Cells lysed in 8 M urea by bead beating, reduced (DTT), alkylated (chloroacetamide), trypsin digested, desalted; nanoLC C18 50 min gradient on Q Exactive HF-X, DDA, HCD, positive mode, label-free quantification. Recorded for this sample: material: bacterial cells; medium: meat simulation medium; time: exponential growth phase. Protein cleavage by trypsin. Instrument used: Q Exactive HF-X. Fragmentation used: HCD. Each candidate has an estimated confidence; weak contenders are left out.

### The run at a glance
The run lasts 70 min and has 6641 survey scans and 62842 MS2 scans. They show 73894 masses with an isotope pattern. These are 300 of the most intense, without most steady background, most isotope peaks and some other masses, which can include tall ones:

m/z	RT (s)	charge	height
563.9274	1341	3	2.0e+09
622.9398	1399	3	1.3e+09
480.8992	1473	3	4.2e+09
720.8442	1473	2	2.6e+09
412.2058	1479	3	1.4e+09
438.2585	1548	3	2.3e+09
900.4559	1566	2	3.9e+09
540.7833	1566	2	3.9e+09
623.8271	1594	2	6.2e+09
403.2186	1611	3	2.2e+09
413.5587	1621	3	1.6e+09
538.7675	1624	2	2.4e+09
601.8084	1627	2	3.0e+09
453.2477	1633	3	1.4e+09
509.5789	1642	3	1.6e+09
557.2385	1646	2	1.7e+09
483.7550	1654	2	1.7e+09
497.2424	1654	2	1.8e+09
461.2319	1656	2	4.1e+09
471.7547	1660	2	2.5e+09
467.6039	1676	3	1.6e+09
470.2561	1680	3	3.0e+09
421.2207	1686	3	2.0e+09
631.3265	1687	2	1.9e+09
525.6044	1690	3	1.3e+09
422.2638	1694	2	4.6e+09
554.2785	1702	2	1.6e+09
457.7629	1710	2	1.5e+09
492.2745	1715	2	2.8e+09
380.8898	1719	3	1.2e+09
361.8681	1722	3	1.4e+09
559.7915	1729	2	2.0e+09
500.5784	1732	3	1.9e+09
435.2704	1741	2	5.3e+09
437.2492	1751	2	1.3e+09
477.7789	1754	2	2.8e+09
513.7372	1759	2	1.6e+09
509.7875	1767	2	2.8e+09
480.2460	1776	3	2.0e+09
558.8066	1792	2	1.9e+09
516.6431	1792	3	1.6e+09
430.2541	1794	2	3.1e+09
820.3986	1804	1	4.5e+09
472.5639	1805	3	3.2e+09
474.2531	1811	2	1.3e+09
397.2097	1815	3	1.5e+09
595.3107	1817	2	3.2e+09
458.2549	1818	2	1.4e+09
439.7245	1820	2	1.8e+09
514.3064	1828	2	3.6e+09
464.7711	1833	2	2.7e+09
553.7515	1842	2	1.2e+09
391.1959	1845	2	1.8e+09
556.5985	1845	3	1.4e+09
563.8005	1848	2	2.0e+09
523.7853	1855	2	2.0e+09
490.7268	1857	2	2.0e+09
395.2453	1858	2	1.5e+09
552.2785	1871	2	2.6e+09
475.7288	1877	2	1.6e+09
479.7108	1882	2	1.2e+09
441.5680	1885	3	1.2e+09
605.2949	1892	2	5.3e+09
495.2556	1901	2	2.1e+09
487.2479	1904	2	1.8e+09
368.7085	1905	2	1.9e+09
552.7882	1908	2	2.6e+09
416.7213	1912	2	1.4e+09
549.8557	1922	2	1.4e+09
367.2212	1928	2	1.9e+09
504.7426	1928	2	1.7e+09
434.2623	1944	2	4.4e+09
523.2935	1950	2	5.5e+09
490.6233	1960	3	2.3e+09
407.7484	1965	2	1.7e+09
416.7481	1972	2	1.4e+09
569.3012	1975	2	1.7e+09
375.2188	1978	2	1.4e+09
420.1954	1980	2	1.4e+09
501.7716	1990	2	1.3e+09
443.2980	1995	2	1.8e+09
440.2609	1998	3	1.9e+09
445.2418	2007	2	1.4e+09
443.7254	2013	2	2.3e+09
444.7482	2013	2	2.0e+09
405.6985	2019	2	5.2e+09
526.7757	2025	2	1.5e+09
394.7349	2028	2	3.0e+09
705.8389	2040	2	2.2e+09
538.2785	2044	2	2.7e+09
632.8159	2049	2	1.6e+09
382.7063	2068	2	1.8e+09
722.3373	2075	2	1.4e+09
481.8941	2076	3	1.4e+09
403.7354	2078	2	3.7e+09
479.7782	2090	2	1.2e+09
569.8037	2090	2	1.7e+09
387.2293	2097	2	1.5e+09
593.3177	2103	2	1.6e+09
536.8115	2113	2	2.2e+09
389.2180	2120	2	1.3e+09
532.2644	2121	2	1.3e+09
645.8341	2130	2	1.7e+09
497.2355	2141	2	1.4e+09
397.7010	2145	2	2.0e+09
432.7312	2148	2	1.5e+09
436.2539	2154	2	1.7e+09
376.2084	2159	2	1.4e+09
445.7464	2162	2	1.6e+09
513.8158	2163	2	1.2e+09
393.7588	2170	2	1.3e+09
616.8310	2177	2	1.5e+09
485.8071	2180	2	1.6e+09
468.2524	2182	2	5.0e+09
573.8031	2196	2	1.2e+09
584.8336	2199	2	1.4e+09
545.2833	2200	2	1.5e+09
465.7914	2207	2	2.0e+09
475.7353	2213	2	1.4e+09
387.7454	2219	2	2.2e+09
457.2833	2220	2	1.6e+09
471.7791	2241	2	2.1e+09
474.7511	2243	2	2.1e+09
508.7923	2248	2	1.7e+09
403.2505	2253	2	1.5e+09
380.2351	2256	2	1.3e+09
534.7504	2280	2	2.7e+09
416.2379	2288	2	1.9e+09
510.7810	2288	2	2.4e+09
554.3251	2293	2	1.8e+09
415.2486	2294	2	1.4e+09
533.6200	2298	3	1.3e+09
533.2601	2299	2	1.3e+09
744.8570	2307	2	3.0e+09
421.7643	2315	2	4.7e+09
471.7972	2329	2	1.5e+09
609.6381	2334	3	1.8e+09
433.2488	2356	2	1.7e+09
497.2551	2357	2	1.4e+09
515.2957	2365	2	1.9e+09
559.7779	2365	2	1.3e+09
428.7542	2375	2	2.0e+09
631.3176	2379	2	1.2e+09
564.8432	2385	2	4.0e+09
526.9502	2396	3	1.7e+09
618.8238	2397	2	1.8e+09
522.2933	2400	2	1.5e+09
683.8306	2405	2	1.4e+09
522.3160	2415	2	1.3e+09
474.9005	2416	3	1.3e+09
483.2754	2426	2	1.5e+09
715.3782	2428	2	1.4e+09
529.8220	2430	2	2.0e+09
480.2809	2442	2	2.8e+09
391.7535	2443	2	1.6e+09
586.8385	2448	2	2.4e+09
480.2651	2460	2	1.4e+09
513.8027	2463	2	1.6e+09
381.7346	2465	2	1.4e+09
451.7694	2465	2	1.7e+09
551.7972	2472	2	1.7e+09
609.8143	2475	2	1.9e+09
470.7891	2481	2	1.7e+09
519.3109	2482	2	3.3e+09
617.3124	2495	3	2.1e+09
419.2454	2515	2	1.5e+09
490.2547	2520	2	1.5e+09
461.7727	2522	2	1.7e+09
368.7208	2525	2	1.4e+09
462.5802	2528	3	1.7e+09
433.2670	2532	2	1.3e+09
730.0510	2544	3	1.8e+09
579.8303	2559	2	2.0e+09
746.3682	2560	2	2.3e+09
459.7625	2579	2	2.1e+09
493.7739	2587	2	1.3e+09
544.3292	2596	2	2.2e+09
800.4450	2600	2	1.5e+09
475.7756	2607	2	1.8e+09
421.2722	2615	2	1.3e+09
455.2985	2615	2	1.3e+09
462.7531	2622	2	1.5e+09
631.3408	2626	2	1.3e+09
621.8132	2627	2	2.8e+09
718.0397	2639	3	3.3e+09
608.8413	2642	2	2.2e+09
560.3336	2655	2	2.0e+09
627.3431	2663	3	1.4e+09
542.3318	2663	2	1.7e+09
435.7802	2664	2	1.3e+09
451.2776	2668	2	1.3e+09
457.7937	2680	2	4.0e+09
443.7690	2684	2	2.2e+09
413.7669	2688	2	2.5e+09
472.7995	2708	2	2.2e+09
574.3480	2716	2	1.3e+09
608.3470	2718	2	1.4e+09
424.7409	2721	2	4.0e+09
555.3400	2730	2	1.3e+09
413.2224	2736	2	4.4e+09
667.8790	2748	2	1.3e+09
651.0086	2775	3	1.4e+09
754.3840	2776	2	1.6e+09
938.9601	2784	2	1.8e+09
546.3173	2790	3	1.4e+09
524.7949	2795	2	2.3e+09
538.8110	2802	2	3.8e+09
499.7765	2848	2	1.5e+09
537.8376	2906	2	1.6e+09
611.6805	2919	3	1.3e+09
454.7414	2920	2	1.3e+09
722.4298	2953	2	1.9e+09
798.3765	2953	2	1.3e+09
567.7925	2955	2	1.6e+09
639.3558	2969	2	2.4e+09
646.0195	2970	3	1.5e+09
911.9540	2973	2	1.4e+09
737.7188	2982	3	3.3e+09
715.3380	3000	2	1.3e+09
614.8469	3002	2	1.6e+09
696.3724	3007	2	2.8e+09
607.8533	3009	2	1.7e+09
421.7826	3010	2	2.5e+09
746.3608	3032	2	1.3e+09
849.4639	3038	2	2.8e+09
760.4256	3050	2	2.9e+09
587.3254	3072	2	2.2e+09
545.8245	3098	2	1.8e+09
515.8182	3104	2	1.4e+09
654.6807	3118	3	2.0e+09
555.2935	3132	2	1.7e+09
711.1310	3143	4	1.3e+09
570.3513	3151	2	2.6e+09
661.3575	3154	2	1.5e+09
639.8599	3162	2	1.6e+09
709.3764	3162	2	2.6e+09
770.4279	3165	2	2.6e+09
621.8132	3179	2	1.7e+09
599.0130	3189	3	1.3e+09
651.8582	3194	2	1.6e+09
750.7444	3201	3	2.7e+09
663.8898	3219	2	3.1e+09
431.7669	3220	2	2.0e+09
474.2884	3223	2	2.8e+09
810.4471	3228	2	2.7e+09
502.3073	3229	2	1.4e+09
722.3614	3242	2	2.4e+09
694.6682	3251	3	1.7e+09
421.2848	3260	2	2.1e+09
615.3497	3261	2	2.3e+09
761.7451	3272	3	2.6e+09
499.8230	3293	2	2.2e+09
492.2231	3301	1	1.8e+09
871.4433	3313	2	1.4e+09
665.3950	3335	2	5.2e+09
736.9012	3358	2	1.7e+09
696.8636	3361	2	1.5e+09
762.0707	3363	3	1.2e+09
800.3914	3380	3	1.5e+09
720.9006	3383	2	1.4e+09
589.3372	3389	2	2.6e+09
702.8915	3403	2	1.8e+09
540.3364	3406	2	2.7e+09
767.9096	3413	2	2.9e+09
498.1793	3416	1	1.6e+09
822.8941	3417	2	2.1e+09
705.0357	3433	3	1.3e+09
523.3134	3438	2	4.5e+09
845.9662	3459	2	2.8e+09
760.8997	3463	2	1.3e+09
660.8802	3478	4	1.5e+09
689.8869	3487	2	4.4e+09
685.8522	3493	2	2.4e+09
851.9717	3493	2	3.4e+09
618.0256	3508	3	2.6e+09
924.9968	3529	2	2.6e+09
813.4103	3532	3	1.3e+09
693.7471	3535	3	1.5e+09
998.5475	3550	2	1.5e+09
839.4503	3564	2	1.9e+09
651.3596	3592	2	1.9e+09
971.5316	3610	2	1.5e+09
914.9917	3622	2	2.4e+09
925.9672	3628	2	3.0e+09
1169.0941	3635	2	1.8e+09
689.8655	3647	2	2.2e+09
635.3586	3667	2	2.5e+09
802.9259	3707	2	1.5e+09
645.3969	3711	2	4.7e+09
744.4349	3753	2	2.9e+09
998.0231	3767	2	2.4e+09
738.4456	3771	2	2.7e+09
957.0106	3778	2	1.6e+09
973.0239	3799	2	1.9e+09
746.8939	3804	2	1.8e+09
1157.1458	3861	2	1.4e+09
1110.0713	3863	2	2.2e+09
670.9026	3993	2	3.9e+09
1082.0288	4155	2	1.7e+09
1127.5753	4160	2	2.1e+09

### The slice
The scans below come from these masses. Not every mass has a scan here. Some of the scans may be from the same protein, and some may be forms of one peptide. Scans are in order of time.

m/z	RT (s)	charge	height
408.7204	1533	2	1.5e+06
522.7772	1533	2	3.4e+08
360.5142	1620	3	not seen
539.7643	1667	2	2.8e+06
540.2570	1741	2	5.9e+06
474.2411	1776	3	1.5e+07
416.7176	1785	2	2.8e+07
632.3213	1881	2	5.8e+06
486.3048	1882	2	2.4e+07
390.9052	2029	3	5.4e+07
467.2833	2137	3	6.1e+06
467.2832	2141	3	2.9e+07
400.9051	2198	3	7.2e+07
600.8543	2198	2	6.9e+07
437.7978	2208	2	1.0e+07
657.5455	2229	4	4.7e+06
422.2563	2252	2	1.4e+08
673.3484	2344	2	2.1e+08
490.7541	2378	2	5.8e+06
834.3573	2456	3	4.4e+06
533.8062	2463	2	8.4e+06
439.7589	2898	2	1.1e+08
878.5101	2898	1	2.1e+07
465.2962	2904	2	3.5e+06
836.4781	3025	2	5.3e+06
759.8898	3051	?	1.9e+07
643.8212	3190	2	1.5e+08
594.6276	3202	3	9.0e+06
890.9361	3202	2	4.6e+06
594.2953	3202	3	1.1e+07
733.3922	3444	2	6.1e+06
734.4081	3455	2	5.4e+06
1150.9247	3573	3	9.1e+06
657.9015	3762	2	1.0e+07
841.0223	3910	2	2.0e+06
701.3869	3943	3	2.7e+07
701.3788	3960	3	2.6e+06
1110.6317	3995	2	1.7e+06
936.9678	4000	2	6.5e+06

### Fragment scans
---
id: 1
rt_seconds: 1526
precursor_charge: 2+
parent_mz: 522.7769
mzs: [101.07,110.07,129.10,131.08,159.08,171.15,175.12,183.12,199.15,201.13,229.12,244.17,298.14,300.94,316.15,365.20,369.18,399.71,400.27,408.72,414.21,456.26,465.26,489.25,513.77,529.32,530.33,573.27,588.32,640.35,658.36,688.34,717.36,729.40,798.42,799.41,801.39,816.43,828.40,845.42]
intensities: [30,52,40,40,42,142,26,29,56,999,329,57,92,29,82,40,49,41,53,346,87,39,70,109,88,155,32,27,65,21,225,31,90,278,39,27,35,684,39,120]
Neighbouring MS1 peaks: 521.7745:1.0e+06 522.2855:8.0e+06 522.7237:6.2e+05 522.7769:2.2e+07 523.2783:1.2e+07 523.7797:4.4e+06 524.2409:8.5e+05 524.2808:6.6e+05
Peak labels:
mz,ion
244.17,y2
400.27,y3
529.32,y4
658.36,y5
729.40,y6
365.20,y6++
816.43,y7
408.72,y7++
465.26,y8++
229.12,b2
316.15,b3
801.39,b7
129.10,y1-H2O
640.35,y5-H2O
798.42,y7-H2O
799.41,y7-NH3
399.71,y7-H2O++
456.26,y8-H2O++
298.14,b3-H2O
369.18,b4-H2O
201.13,a2
513.77,precursor-H2O++
131.08,internal-SA-CO
159.08,internal-SA
Ranked matches: {"DLSAEERPK": "near certain, 99%"}
Source protein: Phenylalanine--tRNA ligase alpha subunit (pheS, A0AAW9K7Y8)

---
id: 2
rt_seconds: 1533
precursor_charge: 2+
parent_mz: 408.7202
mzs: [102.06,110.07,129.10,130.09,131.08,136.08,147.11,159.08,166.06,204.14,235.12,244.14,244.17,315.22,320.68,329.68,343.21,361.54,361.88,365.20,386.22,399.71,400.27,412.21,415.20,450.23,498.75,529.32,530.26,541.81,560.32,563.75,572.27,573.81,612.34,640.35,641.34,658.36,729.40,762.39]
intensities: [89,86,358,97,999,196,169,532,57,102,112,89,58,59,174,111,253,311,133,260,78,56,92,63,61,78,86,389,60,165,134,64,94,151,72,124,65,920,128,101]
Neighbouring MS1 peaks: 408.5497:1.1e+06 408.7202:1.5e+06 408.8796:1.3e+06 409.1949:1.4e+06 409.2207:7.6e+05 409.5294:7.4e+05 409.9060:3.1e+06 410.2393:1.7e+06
Relative to scan 1, the neutral mass is about 228.11 Da lighter. The two peak together, so the shorter may have broken off the longer in the ion source. Recurring here: scan 1's y2, y3, y4, y5, y6 and y6++.
Peak labels:
mz,ion
147.11,y1
244.17,y2
400.27,y3
529.32,y4
658.36,y5
329.68,y5++
729.40,y6
365.20,y6++
159.08,b2
129.10,y1-H2O
130.09,y1-NH3
640.35,y5-H2O
320.68,y5-H2O++
131.08,a2
399.71,precursor-H2O++
415.20,internal-EER
102.06,E immonium
Ranked matches: {"SAEERPK": "near certain, 99%"}
Source protein: Phenylalanine--tRNA ligase alpha subunit (pheS, A0AAW9K7Y8)

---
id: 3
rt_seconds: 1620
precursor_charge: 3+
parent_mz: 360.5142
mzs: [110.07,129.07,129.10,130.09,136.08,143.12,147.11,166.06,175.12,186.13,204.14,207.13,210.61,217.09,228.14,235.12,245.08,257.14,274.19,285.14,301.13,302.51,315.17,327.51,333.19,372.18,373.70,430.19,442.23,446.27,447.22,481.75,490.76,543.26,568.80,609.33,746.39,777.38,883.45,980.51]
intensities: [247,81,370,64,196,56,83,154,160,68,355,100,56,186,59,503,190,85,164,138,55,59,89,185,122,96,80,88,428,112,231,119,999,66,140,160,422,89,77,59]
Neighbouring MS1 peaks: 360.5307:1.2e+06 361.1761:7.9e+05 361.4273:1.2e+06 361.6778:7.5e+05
Peak labels: none made
Ranked matches: none found

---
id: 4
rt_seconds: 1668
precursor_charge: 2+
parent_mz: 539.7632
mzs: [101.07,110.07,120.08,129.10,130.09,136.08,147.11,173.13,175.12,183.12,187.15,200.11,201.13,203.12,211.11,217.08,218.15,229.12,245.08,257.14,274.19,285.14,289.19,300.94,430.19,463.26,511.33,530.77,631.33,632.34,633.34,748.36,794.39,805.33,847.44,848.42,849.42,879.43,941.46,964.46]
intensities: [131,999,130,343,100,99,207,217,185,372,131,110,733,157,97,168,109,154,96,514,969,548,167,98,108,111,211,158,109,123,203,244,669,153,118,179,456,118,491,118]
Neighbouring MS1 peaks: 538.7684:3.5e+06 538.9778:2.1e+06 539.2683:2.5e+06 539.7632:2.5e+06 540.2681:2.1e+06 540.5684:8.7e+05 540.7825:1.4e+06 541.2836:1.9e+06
Peak labels:
mz,ion
175.12,y1
274.19,y2
631.33,y5
794.39,y6
941.46,y7
285.14,b2
805.33,b6
430.19,b3-H2O
257.14,a2
101.07,Q immonium
110.07,H immonium
120.08,F immonium
136.08,Y immonium
Ranked matches: {"HFYQNDVR": "near certain, 99%"}
Source protein: Phenylalanine--tRNA ligase alpha subunit (pheS, A0AAW9K7Y8)

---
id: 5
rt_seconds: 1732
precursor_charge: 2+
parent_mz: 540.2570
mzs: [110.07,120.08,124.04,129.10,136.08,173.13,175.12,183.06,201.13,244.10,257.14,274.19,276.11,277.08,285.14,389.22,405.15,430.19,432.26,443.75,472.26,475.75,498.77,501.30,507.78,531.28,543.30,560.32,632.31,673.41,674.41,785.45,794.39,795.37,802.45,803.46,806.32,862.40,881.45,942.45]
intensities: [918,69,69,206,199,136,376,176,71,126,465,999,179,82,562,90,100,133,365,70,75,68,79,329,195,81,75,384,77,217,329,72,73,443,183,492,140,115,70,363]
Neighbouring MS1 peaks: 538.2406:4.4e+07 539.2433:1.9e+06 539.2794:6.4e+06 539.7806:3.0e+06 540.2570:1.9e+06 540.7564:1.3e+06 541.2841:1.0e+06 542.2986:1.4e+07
Compared with scan 4, this peptide measures about 0.99 Da heavier. Shared peaks include scan 4's b2, y1 and y2. Moved by the same mass: that scan's b6 to 806.32, y5 to 632.31, y6 to 795.37, y7 to 942.45.
Peak labels:
mz,ion
175.12,y1
274.19,y2
389.22,y3
632.31,y5
795.37,y6
942.45,y7
285.14,b2
806.32,b6
430.19,b3-H2O
257.14,a2
244.10,internal-QN[Deamidated]
110.07,H immonium
120.08,F immonium
136.08,Y immonium
Ranked matches: {"HFYQN[Deamidated]DVR": "very likely, 90%", "HFYQ[Deamidated]NDVR": "long shot, 10%"}
Source protein: Phenylalanine--tRNA ligase alpha subunit (pheS, A0AAW9K7Y8)

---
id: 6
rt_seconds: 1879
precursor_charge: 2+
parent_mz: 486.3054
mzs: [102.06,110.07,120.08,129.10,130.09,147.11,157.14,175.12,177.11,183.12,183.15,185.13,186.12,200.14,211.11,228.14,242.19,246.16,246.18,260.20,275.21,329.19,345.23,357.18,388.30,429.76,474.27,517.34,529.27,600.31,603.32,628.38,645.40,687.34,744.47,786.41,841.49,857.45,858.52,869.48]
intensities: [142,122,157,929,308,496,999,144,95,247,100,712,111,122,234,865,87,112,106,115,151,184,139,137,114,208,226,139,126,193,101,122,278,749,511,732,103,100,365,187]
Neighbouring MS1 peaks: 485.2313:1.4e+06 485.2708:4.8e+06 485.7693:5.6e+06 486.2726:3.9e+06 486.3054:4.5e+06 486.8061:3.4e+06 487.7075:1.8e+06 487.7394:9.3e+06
Peak labels:
mz,ion
147.11,y1
275.21,y2
388.30,y3
517.34,y4
645.40,y5
744.47,y6
858.52,y7
429.76,y7++
228.14,b2
129.10,y1-H2O
130.09,y1-NH3
628.38,y5-NH3
841.49,y7-NH3
211.11,b2-NH3
200.14,a2
357.18,internal-VQE
102.06,E immonium
Ranked matches: {"LNVQELKK": "near certain, 99%"}
Source protein: Amino acid ABC transporter ATP-binding protein (RAK27_02835, A0AAW9JVS6)

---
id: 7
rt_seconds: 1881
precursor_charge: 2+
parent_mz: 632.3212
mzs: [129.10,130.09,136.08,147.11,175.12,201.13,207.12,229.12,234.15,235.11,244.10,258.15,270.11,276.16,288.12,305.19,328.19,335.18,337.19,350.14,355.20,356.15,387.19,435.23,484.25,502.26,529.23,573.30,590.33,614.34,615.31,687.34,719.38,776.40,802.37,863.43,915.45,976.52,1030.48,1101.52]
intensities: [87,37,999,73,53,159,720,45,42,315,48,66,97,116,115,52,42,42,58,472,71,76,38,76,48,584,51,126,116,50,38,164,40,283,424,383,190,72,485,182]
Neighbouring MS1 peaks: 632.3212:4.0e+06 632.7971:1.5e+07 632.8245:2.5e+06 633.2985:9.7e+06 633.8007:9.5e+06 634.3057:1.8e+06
Peak labels:
mz,ion
175.12,y1
590.33,y5
719.38,y6
776.40,y7
863.43,y8
976.52,y9
288.12,b3
270.11,b3-H2O
Ranked matches: {"EGTLSGESSQIR": "near certain, 99%"}
Source protein: Helix-turn-helix domain-containing protein (RAK27_13115, A0AAW9KBP4)

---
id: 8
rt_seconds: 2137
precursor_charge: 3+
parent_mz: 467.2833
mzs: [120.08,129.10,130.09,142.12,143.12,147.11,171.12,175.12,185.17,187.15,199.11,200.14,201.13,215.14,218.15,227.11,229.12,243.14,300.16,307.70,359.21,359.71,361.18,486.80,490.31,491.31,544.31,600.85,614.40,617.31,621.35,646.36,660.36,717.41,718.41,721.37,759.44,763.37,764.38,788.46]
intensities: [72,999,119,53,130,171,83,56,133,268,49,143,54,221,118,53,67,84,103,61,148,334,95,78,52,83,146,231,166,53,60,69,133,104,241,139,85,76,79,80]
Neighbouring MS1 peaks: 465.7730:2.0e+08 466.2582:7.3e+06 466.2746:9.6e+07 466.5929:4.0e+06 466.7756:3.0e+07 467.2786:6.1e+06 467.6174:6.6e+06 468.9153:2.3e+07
Peak labels:
mz,ion
147.11,y1
218.15,y2
660.36,y6
788.46,y7
486.80,y9++
544.31,y10++
600.85,y11++
200.14,b2
129.10,y1-H2O
130.09,y1-NH3
201.13,y2-NH3
300.16,internal-IDA
Ranked matches: {"AKIDALKEEALAK": "near certain, 99%"}
Source protein: Phenylalanine--tRNA ligase alpha subunit (pheS, A0AAW9K7Y8)

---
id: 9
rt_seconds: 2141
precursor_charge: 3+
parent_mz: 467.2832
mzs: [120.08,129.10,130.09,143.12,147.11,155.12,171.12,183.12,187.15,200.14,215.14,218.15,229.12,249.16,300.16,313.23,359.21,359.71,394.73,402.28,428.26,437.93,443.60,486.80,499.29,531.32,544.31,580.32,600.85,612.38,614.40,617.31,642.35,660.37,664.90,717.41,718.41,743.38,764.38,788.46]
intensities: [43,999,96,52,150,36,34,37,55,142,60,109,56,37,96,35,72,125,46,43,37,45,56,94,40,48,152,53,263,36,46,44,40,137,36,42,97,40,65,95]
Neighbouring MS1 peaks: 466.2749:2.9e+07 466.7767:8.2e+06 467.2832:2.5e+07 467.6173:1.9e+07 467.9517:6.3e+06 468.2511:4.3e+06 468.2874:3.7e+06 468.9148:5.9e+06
The same precursor as scan 8 and at about the same time. The peaks in common include scan 8's b2, y1, y2, y6, y7, y9++, y10++ and y11++.
Peak labels:
mz,ion
147.11,y1
218.15,y2
402.28,y4
531.32,y5
660.37,y6
788.46,y7
394.73,y7++
486.80,y9++
544.31,y10++
600.85,y11++
664.90,y12++
443.60,y12+++
200.14,b2
313.23,b3
428.26,b4
499.29,b5
612.38,b6
129.10,y1-H2O
130.09,y1-NH3
642.35,y6-H2O
183.12,b2-NH3
229.12,internal-ID
300.16,internal-IDA
Ranked matches: {"AKIDALKEEALAK": "near certain, 99%"}
Source protein: Phenylalanine--tRNA ligase alpha subunit (pheS, A0AAW9K7Y8)

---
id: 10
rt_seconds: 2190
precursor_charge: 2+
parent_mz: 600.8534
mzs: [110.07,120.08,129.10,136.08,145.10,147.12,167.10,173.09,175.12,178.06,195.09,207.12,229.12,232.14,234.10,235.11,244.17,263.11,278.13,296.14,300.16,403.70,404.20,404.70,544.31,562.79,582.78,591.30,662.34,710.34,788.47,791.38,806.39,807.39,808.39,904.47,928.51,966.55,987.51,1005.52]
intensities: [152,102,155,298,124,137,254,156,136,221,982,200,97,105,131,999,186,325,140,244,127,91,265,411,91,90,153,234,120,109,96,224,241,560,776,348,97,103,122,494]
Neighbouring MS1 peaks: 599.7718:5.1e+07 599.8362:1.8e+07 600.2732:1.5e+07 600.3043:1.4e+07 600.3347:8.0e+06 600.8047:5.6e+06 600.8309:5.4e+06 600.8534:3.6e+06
Relative to scan 9, this peptide measures about 199.14 Da lighter. Shared peaks include scan 9's y1, y7 and y10++. Moved by the same mass: that scan's b4 to 229.12 (b2 here), b5 to 300.16 (b3 here).
Peak labels:
mz,ion
147.12,y1
788.47,y7
544.31,y10++
229.12,b2
300.16,b3
129.10,y1-H2O
Ranked matches: {"IDALKEEALAK": "very likely, 90%"}
Source protein: Phenylalanine--tRNA ligase alpha subunit (pheS, A0AAW9K7Y8)
Another precursor seems to contribute: GHTLEENMLR (2+, m/z 600.30): y1 175.12, b2 195.09, b3 296.14, y5 662.34, y6 791.38, y7 904.47, y8 1005.52

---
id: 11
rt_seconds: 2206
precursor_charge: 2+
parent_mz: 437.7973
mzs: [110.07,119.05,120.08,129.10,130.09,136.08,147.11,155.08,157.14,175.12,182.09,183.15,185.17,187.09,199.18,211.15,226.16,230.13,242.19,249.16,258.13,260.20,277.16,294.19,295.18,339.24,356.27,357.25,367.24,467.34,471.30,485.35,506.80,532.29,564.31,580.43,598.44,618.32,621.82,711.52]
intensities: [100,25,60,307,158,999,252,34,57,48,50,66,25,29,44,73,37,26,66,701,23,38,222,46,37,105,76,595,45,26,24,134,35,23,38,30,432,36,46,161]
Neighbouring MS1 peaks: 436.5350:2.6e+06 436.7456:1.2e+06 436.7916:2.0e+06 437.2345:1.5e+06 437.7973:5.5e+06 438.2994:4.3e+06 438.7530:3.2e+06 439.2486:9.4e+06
Peak labels:
mz,ion
147.11,y1
260.20,y2
357.25,y3
485.35,y4
598.44,y5
711.52,y6
356.27,y6++
277.16,b2
129.10,y1-H2O
130.09,y1-NH3
242.19,y2-H2O
339.24,y3-H2O
467.34,y4-H2O
249.16,a2
183.15,internal-PI-CO
211.15,internal-PI
226.16,internal-KP
136.08,Y immonium
Ranked matches: {"YLLKPIK": "near certain, 99%"}
Source protein: LytTR family DNA-binding domain-containing protein (RAK27_00810, A0AAW9K1C9)

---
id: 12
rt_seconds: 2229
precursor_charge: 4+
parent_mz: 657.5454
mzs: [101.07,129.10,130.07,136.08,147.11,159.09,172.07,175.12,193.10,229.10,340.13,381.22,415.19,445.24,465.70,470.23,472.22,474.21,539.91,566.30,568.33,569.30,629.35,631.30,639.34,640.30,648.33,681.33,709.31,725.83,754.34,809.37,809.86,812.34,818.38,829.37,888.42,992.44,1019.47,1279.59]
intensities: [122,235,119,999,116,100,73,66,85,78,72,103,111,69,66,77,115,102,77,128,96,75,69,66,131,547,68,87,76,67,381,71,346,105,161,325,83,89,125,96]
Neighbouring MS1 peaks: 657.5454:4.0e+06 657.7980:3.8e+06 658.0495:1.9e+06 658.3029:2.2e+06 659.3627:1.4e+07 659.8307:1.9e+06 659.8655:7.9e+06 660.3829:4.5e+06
Peak labels:
mz,ion
147.11,y1
566.30,y5
681.33,y6
818.38,y7
1019.47,y9
1279.59,y11
640.30,y11++
725.83,y13++
754.34,y14++
472.22,b4
829.37,b7
415.19,b7++
992.44,b8
129.10,y1-H2O
631.30,y11-H2O++
809.37,y15-H2O++
809.86,y15-NH3++
812.34,b7-NH3
172.07,internal-NG
229.10,internal-NN
101.07,Q immonium
136.08,Y immonium
159.09,W immonium
Ranked matches: {"KNNDWNGYQGGNPYSNHDFGNTK": "near certain, 99%"}
Source protein: PspC domain-containing protein (RAK27_08815, A0AAW9K675)

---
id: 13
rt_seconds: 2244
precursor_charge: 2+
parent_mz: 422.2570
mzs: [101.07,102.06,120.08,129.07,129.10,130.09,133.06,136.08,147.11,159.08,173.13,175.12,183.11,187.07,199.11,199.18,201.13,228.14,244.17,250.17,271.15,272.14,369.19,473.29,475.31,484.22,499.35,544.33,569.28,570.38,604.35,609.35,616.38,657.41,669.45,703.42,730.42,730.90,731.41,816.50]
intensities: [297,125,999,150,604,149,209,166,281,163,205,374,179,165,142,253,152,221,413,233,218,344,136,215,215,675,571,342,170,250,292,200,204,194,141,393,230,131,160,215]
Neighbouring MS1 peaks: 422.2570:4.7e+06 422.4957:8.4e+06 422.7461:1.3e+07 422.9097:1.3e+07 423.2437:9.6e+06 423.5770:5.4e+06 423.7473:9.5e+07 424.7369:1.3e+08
Compared with scan 6, this peptide measures about 128.10 Da lighter. Recurring here: scan 6's b2 and y1. Shifted by that mass: scan 6's y7 to 730.42 (y6 here).
Peak labels:
mz,ion
147.11,y1
730.42,y6
228.14,b2
130.09,y1-NH3
Ranked matches: {"LNVQELK": "very likely, 85%", "anything else": "long shot, 15%"}
Source protein: Amino acid ABC transporter ATP-binding protein (RAK27_02835, A0AAW9JVS6)

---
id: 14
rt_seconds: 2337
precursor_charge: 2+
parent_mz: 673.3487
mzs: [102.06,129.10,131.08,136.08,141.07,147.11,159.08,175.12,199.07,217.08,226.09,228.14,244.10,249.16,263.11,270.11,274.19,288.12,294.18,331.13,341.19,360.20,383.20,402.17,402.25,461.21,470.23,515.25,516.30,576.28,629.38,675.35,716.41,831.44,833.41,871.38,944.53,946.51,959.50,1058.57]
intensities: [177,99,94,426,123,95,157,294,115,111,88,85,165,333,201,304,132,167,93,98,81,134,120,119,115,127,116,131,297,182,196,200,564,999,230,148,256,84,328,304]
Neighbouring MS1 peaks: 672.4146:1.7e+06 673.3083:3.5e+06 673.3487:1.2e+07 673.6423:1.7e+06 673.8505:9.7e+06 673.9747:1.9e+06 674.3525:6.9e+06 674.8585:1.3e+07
Peak labels:
mz,ion
175.12,y1
274.19,y2
402.25,y3
516.30,y4
629.38,y5
716.41,y6
831.44,y7
944.53,y8
1058.57,y9
159.08,b2
288.12,b3
402.17,b4
515.25,b5
141.07,b2-H2O
270.11,b3-H2O
131.08,a2
199.07,internal-SE-H2O
217.08,internal-SE
226.09,internal-EN-H2O
228.14,internal-NL
244.10,internal-EN
331.13,internal-SEN
102.06,E immonium
Ranked matches: {"ASENLDSLNQVR": "near certain, 99%"}
Source protein: Phenylalanine--tRNA ligase alpha subunit (pheS, A0AAW9K7Y8)

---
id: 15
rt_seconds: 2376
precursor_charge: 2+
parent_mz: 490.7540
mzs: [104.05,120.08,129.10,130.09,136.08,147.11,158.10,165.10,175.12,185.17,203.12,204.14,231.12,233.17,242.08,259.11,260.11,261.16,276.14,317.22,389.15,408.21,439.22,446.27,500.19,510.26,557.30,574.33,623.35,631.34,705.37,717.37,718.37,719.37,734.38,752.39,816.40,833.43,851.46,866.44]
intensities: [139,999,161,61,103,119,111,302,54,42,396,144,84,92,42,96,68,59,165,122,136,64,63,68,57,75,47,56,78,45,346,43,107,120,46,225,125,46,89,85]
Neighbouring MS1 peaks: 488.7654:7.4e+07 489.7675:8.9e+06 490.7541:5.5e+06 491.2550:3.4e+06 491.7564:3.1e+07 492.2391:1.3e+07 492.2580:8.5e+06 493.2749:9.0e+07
Peak labels:
mz,ion
147.11,y1
204.14,y2
317.22,y3
446.27,y4
574.33,y5
705.37,y6
833.43,y7
276.14,b2
129.10,y1-H2O
130.09,y1-NH3
557.30,y5-NH3
816.40,y7-NH3
408.21,y7-H2O++
259.11,b2-NH3
260.11,internal-QM
389.15,internal-MQE
104.05,M immonium
120.08,F immonium
Ranked matches: {"FQMQEIGK": "near certain, 99%"}
Source protein: MurR/RpiR family transcriptional regulator (RAK27_00210, A0AAW9JZW6)

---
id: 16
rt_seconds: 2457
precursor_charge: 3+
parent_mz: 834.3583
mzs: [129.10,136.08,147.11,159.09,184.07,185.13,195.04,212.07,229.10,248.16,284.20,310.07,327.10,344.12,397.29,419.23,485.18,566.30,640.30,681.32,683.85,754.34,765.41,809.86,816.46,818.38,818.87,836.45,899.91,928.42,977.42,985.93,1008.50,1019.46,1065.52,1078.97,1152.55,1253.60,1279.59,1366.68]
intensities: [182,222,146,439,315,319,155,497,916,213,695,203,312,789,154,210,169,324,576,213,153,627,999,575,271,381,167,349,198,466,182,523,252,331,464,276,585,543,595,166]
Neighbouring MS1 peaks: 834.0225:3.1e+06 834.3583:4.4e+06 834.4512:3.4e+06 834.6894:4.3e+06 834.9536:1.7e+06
Peak labels:
mz,ion
147.11,y1
248.16,y2
419.23,y4
566.30,y5
681.32,y6
1019.46,y9
1279.59,y11
640.30,y11++
754.34,y14++
899.91,y16++
928.42,y17++
985.93,y18++
1078.97,y19++
229.10,b2
344.12,b3
129.10,y1-H2O
809.86,y15-NH3++
977.42,y18-NH3++
212.07,b2-NH3
327.10,b3-NH3
136.08,Y immonium
159.09,W immonium
Ranked matches: {"NNDWN[Deamidated]GYQGGNPYSNHDFGNTK selected as M+1": "very likely, 90%"}
Source protein: PspC domain-containing protein (RAK27_08815, A0AAW9K675)

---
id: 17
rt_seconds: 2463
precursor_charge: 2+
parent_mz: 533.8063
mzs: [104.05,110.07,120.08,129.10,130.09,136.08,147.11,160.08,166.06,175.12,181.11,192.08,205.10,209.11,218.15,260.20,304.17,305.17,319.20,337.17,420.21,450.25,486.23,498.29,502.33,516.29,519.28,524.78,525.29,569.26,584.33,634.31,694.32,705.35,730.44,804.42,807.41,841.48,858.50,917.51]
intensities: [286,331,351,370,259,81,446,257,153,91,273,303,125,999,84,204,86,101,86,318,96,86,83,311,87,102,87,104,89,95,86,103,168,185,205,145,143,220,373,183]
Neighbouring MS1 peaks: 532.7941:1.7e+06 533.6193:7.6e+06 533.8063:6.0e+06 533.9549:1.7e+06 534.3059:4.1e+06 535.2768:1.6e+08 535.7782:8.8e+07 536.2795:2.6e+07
Peak labels:
mz,ion
147.11,y1
260.20,y2
502.33,y4
730.44,y6
858.50,y7
498.29,y8++
209.11,b2
337.17,b3
450.25,b4
694.32,b6
807.41,b7
129.10,y1-H2O
130.09,y1-NH3
841.48,y7-NH3
181.11,a2
525.29,precursor-NH3++
486.23,internal-QLDE
110.07,H immonium
Ranked matches: {"AHQLDELLK": "near certain, 99%"}
Source protein: LytTR family DNA-binding domain-containing protein (RAK27_00810, A0AAW9K1C9)
Another precursor seems to contribute: MTAQHILVADEATAK (3+, m/z 533.62): y2 218.15, y3 319.20, y5 519.28, b5 569.26, y7 705.35, y8 804.42, y9 917.51

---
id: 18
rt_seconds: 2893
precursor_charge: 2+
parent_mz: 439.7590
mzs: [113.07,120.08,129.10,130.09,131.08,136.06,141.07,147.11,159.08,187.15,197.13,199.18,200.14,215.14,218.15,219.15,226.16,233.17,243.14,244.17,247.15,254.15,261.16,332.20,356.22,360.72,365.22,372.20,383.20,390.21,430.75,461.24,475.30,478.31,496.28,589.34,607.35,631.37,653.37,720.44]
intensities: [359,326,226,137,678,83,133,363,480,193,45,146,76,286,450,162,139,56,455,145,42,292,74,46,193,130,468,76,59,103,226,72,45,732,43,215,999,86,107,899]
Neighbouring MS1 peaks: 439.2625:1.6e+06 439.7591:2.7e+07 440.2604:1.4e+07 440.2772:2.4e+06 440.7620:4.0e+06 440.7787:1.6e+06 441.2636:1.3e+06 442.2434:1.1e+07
Peak labels:
mz,ion
147.11,y1
218.15,y2
365.22,y3
478.31,y4
607.35,y5
720.44,y6
360.72,y6++
159.08,b2
129.10,y1-H2O
130.09,y1-NH3
200.14,y2-H2O
589.34,y5-H2O
141.07,b2-H2O
254.15,b3-H2O
383.20,b4-H2O
496.28,b5-H2O
131.08,a2
244.17,a3
430.75,precursor-H2O++
187.15,internal-TL-CO
197.13,internal-TL-H2O
215.14,internal-TL
233.17,internal-LF-CO
243.14,internal-LE
261.16,internal-LF
332.20,internal-LFA
356.22,internal-LEL
372.20,internal-ELF-H2O
390.21,internal-ELF
461.24,internal-ELFA
120.08,F immonium
Ranked matches: {"GTLELFAK": "near certain, 99%"}
Source protein: Phenylalanine--tRNA ligase alpha subunit (pheS, A0AAW9K7Y8)

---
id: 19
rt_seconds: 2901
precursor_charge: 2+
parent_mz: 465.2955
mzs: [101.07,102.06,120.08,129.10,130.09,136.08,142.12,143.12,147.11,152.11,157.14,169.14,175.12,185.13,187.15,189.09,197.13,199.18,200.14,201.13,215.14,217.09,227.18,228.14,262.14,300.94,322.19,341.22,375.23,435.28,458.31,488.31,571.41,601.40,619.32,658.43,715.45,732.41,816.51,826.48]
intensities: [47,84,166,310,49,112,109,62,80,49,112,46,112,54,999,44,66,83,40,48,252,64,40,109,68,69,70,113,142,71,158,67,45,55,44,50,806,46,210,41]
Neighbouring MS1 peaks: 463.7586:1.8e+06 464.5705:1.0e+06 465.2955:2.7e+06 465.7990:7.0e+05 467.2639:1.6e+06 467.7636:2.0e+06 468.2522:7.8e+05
Peak labels:
mz,ion
147.11,y1
262.14,y2
375.23,y3
488.31,y4
601.40,y5
715.45,y6
215.14,b2
129.10,y1-H2O
130.09,y1-NH3
197.13,b2-H2O
187.15,a2
341.22,internal-INL
Ranked matches: {"TINLILDK": "near certain, 98%"}
Source protein: Helix-turn-helix domain-containing protein (RAK27_13115, A0AAW9KBP4)

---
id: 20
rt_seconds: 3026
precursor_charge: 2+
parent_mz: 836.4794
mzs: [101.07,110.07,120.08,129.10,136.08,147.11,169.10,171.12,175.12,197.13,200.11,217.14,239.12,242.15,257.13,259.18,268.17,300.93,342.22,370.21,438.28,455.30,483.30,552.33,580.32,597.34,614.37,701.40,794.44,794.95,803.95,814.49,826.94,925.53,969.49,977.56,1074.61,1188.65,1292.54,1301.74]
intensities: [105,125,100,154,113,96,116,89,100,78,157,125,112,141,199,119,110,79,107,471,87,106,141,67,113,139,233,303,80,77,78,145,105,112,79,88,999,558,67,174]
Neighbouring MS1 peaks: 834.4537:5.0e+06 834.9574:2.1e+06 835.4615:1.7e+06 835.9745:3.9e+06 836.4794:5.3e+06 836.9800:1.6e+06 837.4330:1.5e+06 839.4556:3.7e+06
Peak labels:
mz,ion
175.12,y1
614.37,y5
701.40,y6
814.49,y7
977.56,y8
1074.61,y9
1188.65,y10
1301.74,y11
171.12,b2
242.15,b3
370.21,b4
483.30,b5
597.34,b6
580.32,b6-NH3
342.22,a4
455.30,a5
200.11,internal-AQ
257.13,internal-GAQ
101.07,Q immonium
136.08,Y immonium
Ranked matches: {"IGAQINPYLSPIQTR selected as M+1": "near certain, 99%"}
Source protein: Helix-turn-helix domain-containing protein (RAK27_13115, A0AAW9KBP4)

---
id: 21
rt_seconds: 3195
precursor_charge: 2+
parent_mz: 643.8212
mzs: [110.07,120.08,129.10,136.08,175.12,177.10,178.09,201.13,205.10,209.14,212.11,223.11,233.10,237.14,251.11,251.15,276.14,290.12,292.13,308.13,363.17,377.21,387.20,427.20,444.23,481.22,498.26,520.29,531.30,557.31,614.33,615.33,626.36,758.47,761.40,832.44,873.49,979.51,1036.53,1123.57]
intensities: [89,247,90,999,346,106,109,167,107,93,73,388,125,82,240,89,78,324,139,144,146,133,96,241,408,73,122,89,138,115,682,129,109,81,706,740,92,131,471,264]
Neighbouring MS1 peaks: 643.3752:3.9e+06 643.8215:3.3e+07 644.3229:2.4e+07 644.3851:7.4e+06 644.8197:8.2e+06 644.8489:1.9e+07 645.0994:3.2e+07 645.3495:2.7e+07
Peak labels:
mz,ion
175.12,y1
387.20,y3
444.23,y4
557.31,y5
614.33,y6
761.40,y7
832.44,y8
979.51,y9
1036.53,y10
1123.57,y11
251.11,b2
308.13,b3
427.20,y4-NH3
233.10,b2-H2O
290.12,b3-H2O
223.11,a2
177.10,internal-GF-CO
205.10,internal-GF
276.14,internal-GFA
292.13,internal-SGF
363.17,internal-SGFA
120.08,F immonium
136.08,Y immonium
Ranked matches: {"YSGFAFGLGPDR": "near certain, 99%"}
Source protein: Phenylalanine--tRNA ligase alpha subunit (pheS, A0AAW9K7Y8)

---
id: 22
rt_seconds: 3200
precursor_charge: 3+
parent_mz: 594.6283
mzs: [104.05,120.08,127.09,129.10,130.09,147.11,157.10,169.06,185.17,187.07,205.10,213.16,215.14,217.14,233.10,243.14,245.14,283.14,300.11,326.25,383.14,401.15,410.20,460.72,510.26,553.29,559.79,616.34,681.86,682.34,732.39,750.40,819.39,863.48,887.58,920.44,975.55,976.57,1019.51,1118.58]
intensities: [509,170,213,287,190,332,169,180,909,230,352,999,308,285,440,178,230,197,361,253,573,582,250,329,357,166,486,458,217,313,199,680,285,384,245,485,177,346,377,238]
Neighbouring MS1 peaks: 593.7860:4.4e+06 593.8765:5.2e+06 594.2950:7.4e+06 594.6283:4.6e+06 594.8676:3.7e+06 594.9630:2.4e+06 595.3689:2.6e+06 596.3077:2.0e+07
Peak labels:
mz,ion
147.11,y1
553.29,y5
819.39,y7
410.20,y7++
920.44,y8
460.72,y8++
1019.51,y9
510.26,y9++
1118.58,y10
559.79,y10++
616.34,y11++
681.86,y12++
187.07,b2
129.10,y1-H2O
130.09,y1-NH3
169.06,b2-H2O
300.11,b3-H2O
401.15,b4-H2O
185.17,internal-IV-CO
205.10,internal-MT-CO
213.16,internal-IV
217.14,internal-MI-CO
233.10,internal-MT
245.14,internal-MI
104.05,M immonium
120.08,F immonium
Ranked matches: {"EGMTMIVVTHEMGFAK selected as M+1": "near certain, 99%"}
Source protein: Amino acid ABC transporter ATP-binding protein (RAK27_02835, A0AAW9JVS6)

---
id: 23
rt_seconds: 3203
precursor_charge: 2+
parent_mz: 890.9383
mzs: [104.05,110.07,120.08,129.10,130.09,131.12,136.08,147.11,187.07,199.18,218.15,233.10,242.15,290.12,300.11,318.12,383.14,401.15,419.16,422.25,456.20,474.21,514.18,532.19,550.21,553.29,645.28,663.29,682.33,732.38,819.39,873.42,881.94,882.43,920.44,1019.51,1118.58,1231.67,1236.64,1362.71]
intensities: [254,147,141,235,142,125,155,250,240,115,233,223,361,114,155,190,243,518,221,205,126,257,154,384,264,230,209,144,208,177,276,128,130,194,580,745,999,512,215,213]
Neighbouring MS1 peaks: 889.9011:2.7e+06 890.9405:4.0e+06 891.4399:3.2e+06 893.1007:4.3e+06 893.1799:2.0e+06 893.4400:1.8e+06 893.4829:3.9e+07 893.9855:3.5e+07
Peak labels:
mz,ion
147.11,y1
218.15,y2
422.25,y4
553.29,y5
682.33,y6
819.39,y7
920.44,y8
1019.51,y9
1118.58,y10
1231.67,y11
1362.71,y12
732.38,y13++
187.07,b2
318.12,b3
419.16,b4
550.21,b5
663.29,b6
129.10,y1-H2O
130.09,y1-NH3
300.11,b3-H2O
401.15,b4-H2O
532.19,b5-H2O
645.28,b6-H2O
290.12,a3
881.94,precursor-H2O++
233.10,internal-MT
104.05,M immonium
110.07,H immonium
120.08,F immonium
882.43,precursor-H2O++ iso1
Ranked matches: {"EGMTMIVVTHEMGFAK": "near certain, 99%"}
Source protein: Amino acid ABC transporter ATP-binding protein (RAK27_02835, A0AAW9JVS6)

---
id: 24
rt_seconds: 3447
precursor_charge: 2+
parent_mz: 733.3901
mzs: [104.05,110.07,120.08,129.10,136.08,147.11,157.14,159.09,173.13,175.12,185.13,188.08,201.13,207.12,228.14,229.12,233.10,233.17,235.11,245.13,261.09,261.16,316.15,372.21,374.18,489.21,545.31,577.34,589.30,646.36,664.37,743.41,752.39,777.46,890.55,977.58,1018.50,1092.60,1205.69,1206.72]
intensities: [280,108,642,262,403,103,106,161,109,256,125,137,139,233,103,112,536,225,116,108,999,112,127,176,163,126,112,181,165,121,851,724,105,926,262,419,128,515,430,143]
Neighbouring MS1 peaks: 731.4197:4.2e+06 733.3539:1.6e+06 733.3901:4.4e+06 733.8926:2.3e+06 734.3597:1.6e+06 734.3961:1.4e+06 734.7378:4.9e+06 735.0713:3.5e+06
Peak labels:
mz,ion
175.12,y1
577.34,y5
664.37,y6
777.46,y7
890.55,y8
977.58,y9
1092.60,y10
1205.69,y11
261.09,b2
374.18,b3
489.21,b4
646.36,y6-H2O
233.10,a2
173.13,internal-SL-CO
201.13,internal-SL
229.12,internal-LD
316.15,internal-LDS
104.05,M immonium
Ranked matches: {"MELDSLLSTSTLR": "near certain, 99%"}
Source protein: Helix-turn-helix domain-containing protein (RAK27_13115, A0AAW9KBP4)

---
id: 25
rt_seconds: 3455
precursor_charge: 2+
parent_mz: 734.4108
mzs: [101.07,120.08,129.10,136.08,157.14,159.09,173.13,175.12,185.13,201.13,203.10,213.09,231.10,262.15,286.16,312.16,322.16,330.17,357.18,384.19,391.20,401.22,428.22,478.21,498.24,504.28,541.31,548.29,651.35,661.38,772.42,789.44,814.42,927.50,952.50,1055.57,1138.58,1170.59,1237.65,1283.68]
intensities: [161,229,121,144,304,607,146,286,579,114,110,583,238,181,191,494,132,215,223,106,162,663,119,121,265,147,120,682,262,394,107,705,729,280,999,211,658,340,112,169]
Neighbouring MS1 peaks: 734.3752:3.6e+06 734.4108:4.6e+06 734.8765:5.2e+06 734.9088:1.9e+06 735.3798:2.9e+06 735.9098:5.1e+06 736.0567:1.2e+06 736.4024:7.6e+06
Peak labels:
mz,ion
175.12,y1
262.15,y2
391.20,y3
504.28,y4
651.35,y5
814.42,y6
927.50,y7
1055.57,y8
1170.59,y9
1283.68,y10
185.13,b2
541.31,b5
157.14,a2
357.18,internal-LDQ
428.22,internal-ALDQ
101.07,Q immonium
120.08,F immonium
136.08,Y immonium
Ranked matches: {"IALDQIYFIESR": "very likely, 90%"}
Source protein: LytTR family DNA-binding domain-containing protein (RAK27_00810, A0AAW9K1C9)
Another precursor seems to contribute: ETVWYQIFPER (2+, m/z 734.38): b2 231.10, b3 330.17, y3 401.22, y4 548.29, y6 789.44, y7 952.50, y8 1138.58, y9 1237.65

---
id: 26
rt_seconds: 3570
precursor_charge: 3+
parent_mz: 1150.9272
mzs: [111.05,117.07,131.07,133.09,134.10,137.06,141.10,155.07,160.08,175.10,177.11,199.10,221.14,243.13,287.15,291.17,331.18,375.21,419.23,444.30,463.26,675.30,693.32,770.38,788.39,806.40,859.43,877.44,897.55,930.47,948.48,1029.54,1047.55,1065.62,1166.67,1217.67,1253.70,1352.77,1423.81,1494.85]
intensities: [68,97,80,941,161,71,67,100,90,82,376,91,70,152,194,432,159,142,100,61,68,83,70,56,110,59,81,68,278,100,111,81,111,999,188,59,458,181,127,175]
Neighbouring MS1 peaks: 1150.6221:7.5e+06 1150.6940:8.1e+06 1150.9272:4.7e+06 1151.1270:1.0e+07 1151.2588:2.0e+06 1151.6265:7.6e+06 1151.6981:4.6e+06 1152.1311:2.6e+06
Peak labels: none made
Ranked matches: no reliable match

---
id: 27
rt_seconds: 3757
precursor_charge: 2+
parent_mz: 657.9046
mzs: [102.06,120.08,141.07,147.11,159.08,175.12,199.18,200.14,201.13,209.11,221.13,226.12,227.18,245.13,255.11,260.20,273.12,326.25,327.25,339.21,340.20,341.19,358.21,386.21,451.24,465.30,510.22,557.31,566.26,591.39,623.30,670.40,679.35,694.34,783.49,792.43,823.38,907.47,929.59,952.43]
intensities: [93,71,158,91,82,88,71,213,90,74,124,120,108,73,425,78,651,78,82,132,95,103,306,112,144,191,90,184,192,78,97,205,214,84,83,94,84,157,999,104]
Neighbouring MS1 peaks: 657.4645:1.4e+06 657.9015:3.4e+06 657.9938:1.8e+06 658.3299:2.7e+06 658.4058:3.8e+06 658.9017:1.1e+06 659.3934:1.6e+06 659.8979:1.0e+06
Peak labels:
mz,ion
147.11,y1
260.20,y2
591.39,y5
929.59,y8
465.30,y8++
159.08,b2
273.12,b3
386.21,b4
141.07,b2-H2O
255.11,b3-H2O
245.13,a3
358.21,a4
199.18,internal-IL-CO
226.12,internal-PQ
227.18,internal-IL
339.21,internal-IPQ
557.31,internal-PQLFA
670.40,internal-PQLFAI
120.08,F immonium
Ranked matches: {"GTNIPQLFAILK": "near certain, 99%"}
Source protein: MurR/RpiR family transcriptional regulator (RAK27_00210, A0AAW9JZW6)
Another precursor seems to contribute: AHWDIAEELDILDFER (3+, m/z 657.99): y1 175.12, b2 209.11, y3 451.24, b4 510.22, y4 566.26, b5 623.30, y5 679.35, b6 694.34, y6 792.43, b7 823.38, y7 907.47, b8 952.43

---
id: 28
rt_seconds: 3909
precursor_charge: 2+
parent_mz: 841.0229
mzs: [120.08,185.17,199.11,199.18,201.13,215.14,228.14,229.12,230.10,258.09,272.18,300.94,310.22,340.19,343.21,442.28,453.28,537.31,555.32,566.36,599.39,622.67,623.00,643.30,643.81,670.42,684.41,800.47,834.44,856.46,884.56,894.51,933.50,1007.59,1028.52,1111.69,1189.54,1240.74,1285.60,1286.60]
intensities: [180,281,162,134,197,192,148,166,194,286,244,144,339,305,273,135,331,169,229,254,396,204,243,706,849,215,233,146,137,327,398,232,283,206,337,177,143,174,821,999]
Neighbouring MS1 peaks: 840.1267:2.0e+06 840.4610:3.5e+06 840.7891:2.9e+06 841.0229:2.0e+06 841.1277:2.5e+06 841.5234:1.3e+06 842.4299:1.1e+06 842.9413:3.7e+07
Peak labels:
mz,ion
599.39,y5
670.42,y6
884.56,y8
1111.69,y10
1240.74,y11
215.14,b2
310.22,b3-H2O
Ranked matches: {"LTILENITLAPIELK": "very likely, 90%"}
Source protein: Amino acid ABC transporter ATP-binding protein (RAK27_02835, A0AAW9JVS6)

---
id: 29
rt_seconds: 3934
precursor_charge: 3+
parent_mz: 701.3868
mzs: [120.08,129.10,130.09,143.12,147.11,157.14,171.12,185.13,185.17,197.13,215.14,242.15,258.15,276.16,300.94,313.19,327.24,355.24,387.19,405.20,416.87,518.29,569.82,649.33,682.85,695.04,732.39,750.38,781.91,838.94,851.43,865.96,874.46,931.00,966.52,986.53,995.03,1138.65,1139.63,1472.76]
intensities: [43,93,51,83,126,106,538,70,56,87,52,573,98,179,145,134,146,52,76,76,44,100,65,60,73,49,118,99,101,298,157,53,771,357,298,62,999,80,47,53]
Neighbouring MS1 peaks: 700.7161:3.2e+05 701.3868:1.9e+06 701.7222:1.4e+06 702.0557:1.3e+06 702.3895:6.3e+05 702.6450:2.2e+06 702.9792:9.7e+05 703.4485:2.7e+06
Peak labels:
mz,ion
147.11,y1
276.16,y2
405.20,y3
518.29,y4
649.33,y5
750.38,y6
851.43,y7
682.85,y11++
732.39,y12++
781.91,y13++
838.94,y14++
874.46,y15++
931.00,y16++
966.52,y17++
995.03,y18++
171.12,b2
242.15,b3
355.24,b4
1138.65,b11
569.82,b11++
129.10,y1-H2O
130.09,y1-NH3
258.15,y2-H2O
387.19,y3-H2O
986.53,y18-NH3++
143.12,a2
327.24,a4
157.14,internal-AL-CO
185.13,internal-AL
197.13,internal-IT-H2O
215.14,internal-IT
313.19,internal-NVV
Ranked matches: {"IGALANVVRDEITTMLEEK": "near certain, 99%"}
Source protein: Phenylalanine--tRNA ligase alpha subunit (pheS, A0AAW9K7Y8)

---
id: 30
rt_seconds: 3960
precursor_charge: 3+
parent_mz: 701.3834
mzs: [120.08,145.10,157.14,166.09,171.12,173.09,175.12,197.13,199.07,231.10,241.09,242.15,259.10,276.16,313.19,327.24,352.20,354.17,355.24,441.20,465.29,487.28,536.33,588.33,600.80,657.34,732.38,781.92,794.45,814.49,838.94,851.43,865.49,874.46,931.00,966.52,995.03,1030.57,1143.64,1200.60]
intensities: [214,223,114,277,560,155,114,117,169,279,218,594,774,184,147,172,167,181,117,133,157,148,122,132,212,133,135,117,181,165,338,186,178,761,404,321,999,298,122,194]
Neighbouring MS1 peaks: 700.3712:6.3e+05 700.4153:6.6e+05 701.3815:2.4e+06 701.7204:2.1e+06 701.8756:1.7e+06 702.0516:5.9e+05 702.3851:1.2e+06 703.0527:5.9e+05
Same precursor as scan 29 and at about the same time. The peaks in common include that scan's y7, y12++, y13++, y14++, y15++, y16++, y17++ and y18++.
Peak labels:
mz,ion
276.16,y2
851.43,y7
732.38,y12++
781.92,y13++
838.94,y14++
874.46,y15++
931.00,y16++
966.52,y17++
995.03,y18++
171.12,b2
242.15,b3
355.24,b4
327.24,a4
231.10,internal-EE-CO
241.09,internal-EE-H2O
259.10,internal-EE
313.19,internal-NVV
Ranked matches: {"IGALANVVRDEITTMLEEK": "near certain, 99%"}
Source protein: Phenylalanine--tRNA ligase alpha subunit (pheS, A0AAW9K7Y8)

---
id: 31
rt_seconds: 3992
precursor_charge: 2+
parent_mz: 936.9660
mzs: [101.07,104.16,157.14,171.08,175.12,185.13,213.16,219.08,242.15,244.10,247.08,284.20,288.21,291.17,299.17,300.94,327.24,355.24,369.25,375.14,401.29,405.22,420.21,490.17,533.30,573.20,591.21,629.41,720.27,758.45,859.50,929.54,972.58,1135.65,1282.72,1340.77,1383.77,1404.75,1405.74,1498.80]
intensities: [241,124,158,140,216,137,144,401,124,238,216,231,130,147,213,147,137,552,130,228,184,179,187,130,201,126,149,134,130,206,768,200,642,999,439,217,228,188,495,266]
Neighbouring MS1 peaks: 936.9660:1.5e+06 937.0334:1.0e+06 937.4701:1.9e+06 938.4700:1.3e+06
Peak labels:
mz,ion
175.12,y1
288.21,y2
401.29,y3
629.41,y5
758.45,y6
859.50,y7
972.58,y8
1135.65,y9
1282.72,y10
1383.77,y11
1498.80,y12
247.08,b2
375.14,b3
490.17,b4
573.20,b5-H2O
720.27,b6-H2O
219.08,a2
213.16,internal-VL
244.10,internal-QD
101.07,Q immonium
Ranked matches: {"DMQDTFYITEEVLLR": "near certain, 99%"}
Source protein: Phenylalanine--tRNA ligase alpha subunit (pheS, A0AAW9K7Y8)

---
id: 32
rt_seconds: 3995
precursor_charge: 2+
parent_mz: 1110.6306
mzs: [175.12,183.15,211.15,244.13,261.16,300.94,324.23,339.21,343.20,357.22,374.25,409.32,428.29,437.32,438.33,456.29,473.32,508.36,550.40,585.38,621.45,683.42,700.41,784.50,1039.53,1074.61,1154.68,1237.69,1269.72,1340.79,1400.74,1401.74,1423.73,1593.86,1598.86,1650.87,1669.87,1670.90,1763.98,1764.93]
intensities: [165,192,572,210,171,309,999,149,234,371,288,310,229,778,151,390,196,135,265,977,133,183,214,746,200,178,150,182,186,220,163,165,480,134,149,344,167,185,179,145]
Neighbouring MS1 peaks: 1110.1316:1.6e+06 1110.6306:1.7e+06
Peak labels:
mz,ion
175.12,y1
585.38,y5
700.41,y6
1074.61,y9
1237.69,y10
1423.73,y12
1593.86,y14
1650.87,y15
357.22,b4
456.29,b5
683.42,b8
339.21,b4-H2O
428.29,a5
244.13,internal-SGV
Ranked matches: {"VISGVLGGIGEYFNIDPTIVR selected as M+1": "near certain, 99%"}
Source protein: PspC domain-containing protein (RAK27_08815, A0AAW9K675)

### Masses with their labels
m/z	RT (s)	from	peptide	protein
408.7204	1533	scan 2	SAEERPK	pheS
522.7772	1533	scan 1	DLSAEERPK	pheS
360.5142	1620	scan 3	not assigned	-
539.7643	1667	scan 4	HFYQNDVR	pheS
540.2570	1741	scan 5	HFYQN[Deamidated]DVR (site uncertain)	pheS
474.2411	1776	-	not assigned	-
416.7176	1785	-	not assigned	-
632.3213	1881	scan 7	EGTLSGESSQIR	Helix-turn-helix domain-containing protein (A0AAW9KBP4)
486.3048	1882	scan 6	LNVQELKK	Amino acid ABC transporter ATP-binding protein (A0AAW9JVS6)
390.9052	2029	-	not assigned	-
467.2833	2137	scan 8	AKIDALKEEALAK	pheS
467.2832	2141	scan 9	AKIDALKEEALAK	pheS
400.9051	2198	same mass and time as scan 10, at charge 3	IDALKEEALAK	pheS
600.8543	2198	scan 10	IDALKEEALAK	pheS
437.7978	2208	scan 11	YLLKPIK	LytTR family DNA-binding domain-containing protein (A0AAW9K1C9)
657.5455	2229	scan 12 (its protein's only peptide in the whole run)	KNNDWNGYQGGNPYSNHDFGNTK	PspC domain-containing protein (A0AAW9K675) (rests on one peptide)
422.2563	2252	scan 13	LNVQELK	Amino acid ABC transporter ATP-binding protein (A0AAW9JVS6)
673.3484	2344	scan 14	ASENLDSLNQVR	pheS
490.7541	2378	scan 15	FQMQEIGK	MurR/RpiR family transcriptional regulator (A0AAW9JZW6)
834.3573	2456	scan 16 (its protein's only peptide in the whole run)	NNDWN[Deamidated]GYQGGNPYSNHDFGNTK selected as M+1	PspC domain-containing protein (A0AAW9K675) (rests on one peptide)
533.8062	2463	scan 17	AHQLDELLK	LytTR family DNA-binding domain-containing protein (A0AAW9K1C9)
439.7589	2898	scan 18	GTLELFAK	pheS
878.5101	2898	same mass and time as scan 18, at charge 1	GTLELFAK	pheS
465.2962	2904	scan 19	TINLILDK	Helix-turn-helix domain-containing protein (A0AAW9KBP4)
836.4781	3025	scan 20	IGAQINPYLSPIQTR selected as M+1	Helix-turn-helix domain-containing protein (A0AAW9KBP4)
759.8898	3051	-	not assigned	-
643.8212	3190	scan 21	YSGFAFGLGPDR	pheS
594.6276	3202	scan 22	EGMTMIVVTHEMGFAK selected as M+1	Amino acid ABC transporter ATP-binding protein (A0AAW9JVS6)
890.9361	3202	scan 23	EGMTMIVVTHEMGFAK	Amino acid ABC transporter ATP-binding protein (A0AAW9JVS6)
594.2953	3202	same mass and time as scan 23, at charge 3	EGMTMIVVTHEMGFAK	Amino acid ABC transporter ATP-binding protein (A0AAW9JVS6)
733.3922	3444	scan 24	MELDSLLSTSTLR	Helix-turn-helix domain-containing protein (A0AAW9KBP4)
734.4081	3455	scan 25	IALDQIYFIESR	LytTR family DNA-binding domain-containing protein (A0AAW9K1C9)
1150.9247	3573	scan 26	not assigned	-
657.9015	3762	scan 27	GTNIPQLFAILK	MurR/RpiR family transcriptional regulator (A0AAW9JZW6)
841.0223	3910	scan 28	LTILENITLAPIELK	Amino acid ABC transporter ATP-binding protein (A0AAW9JVS6)
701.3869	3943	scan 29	IGALANVVRDEITTMLEEK	pheS
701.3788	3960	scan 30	IGALANVVRDEITTMLEEK	pheS
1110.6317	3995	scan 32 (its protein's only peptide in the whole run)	VISGVLGGIGEYFNIDPTIVR selected as M+1	PspC domain-containing protein (A0AAW9K675) (rests on one peptide)
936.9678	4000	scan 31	DMQDTFYITEEVLLR	pheS

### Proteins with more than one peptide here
- Scans 1, 2, 4, 5, 8, 9, 10, 14, 18, 21, 29, 30 and 31: 10 peptides of Phenylalanine--tRNA ligase alpha subunit (pheS, A0AAW9K7Y8). These scans cover residues 5-17, 20-31, 50-77, 156-170, 232-239, 308-319 and 332-339 of its 348 residues.
- Scans 6, 13, 22, 23 and 28: 4 peptides of Amino acid ABC transporter ATP-binding protein (RAK27_02835, A0AAW9JVS6). These scans cover residues 4-11, 94-108 and 187-202 of its 243 residues.
- Scans 7, 19, 20 and 24: 4 peptides of Helix-turn-helix domain-containing protein (RAK27_13115, A0AAW9KBP4). These scans cover residues 1-13, 131-138, 147-158 and 191-205 of its 502 residues.
- Scans 11, 17 and 25: 3 peptides of LytTR family DNA-binding domain-containing protein (RAK27_00810, A0AAW9K1C9). These scans cover residues 104-119 and 141-152 of its 239 residues.
- Scans 12, 16 and 32: 3 peptides of PspC domain-containing protein (RAK27_08815, A0AAW9K675). These scans cover residues 12-32 and 63-85 of its 104 residues.
- Scans 15 and 27: 2 peptides of MurR/RpiR family transcriptional regulator (RAK27_00210, A0AAW9JZW6). These scans cover residues 151-158 and 191-202 of its 283 residues.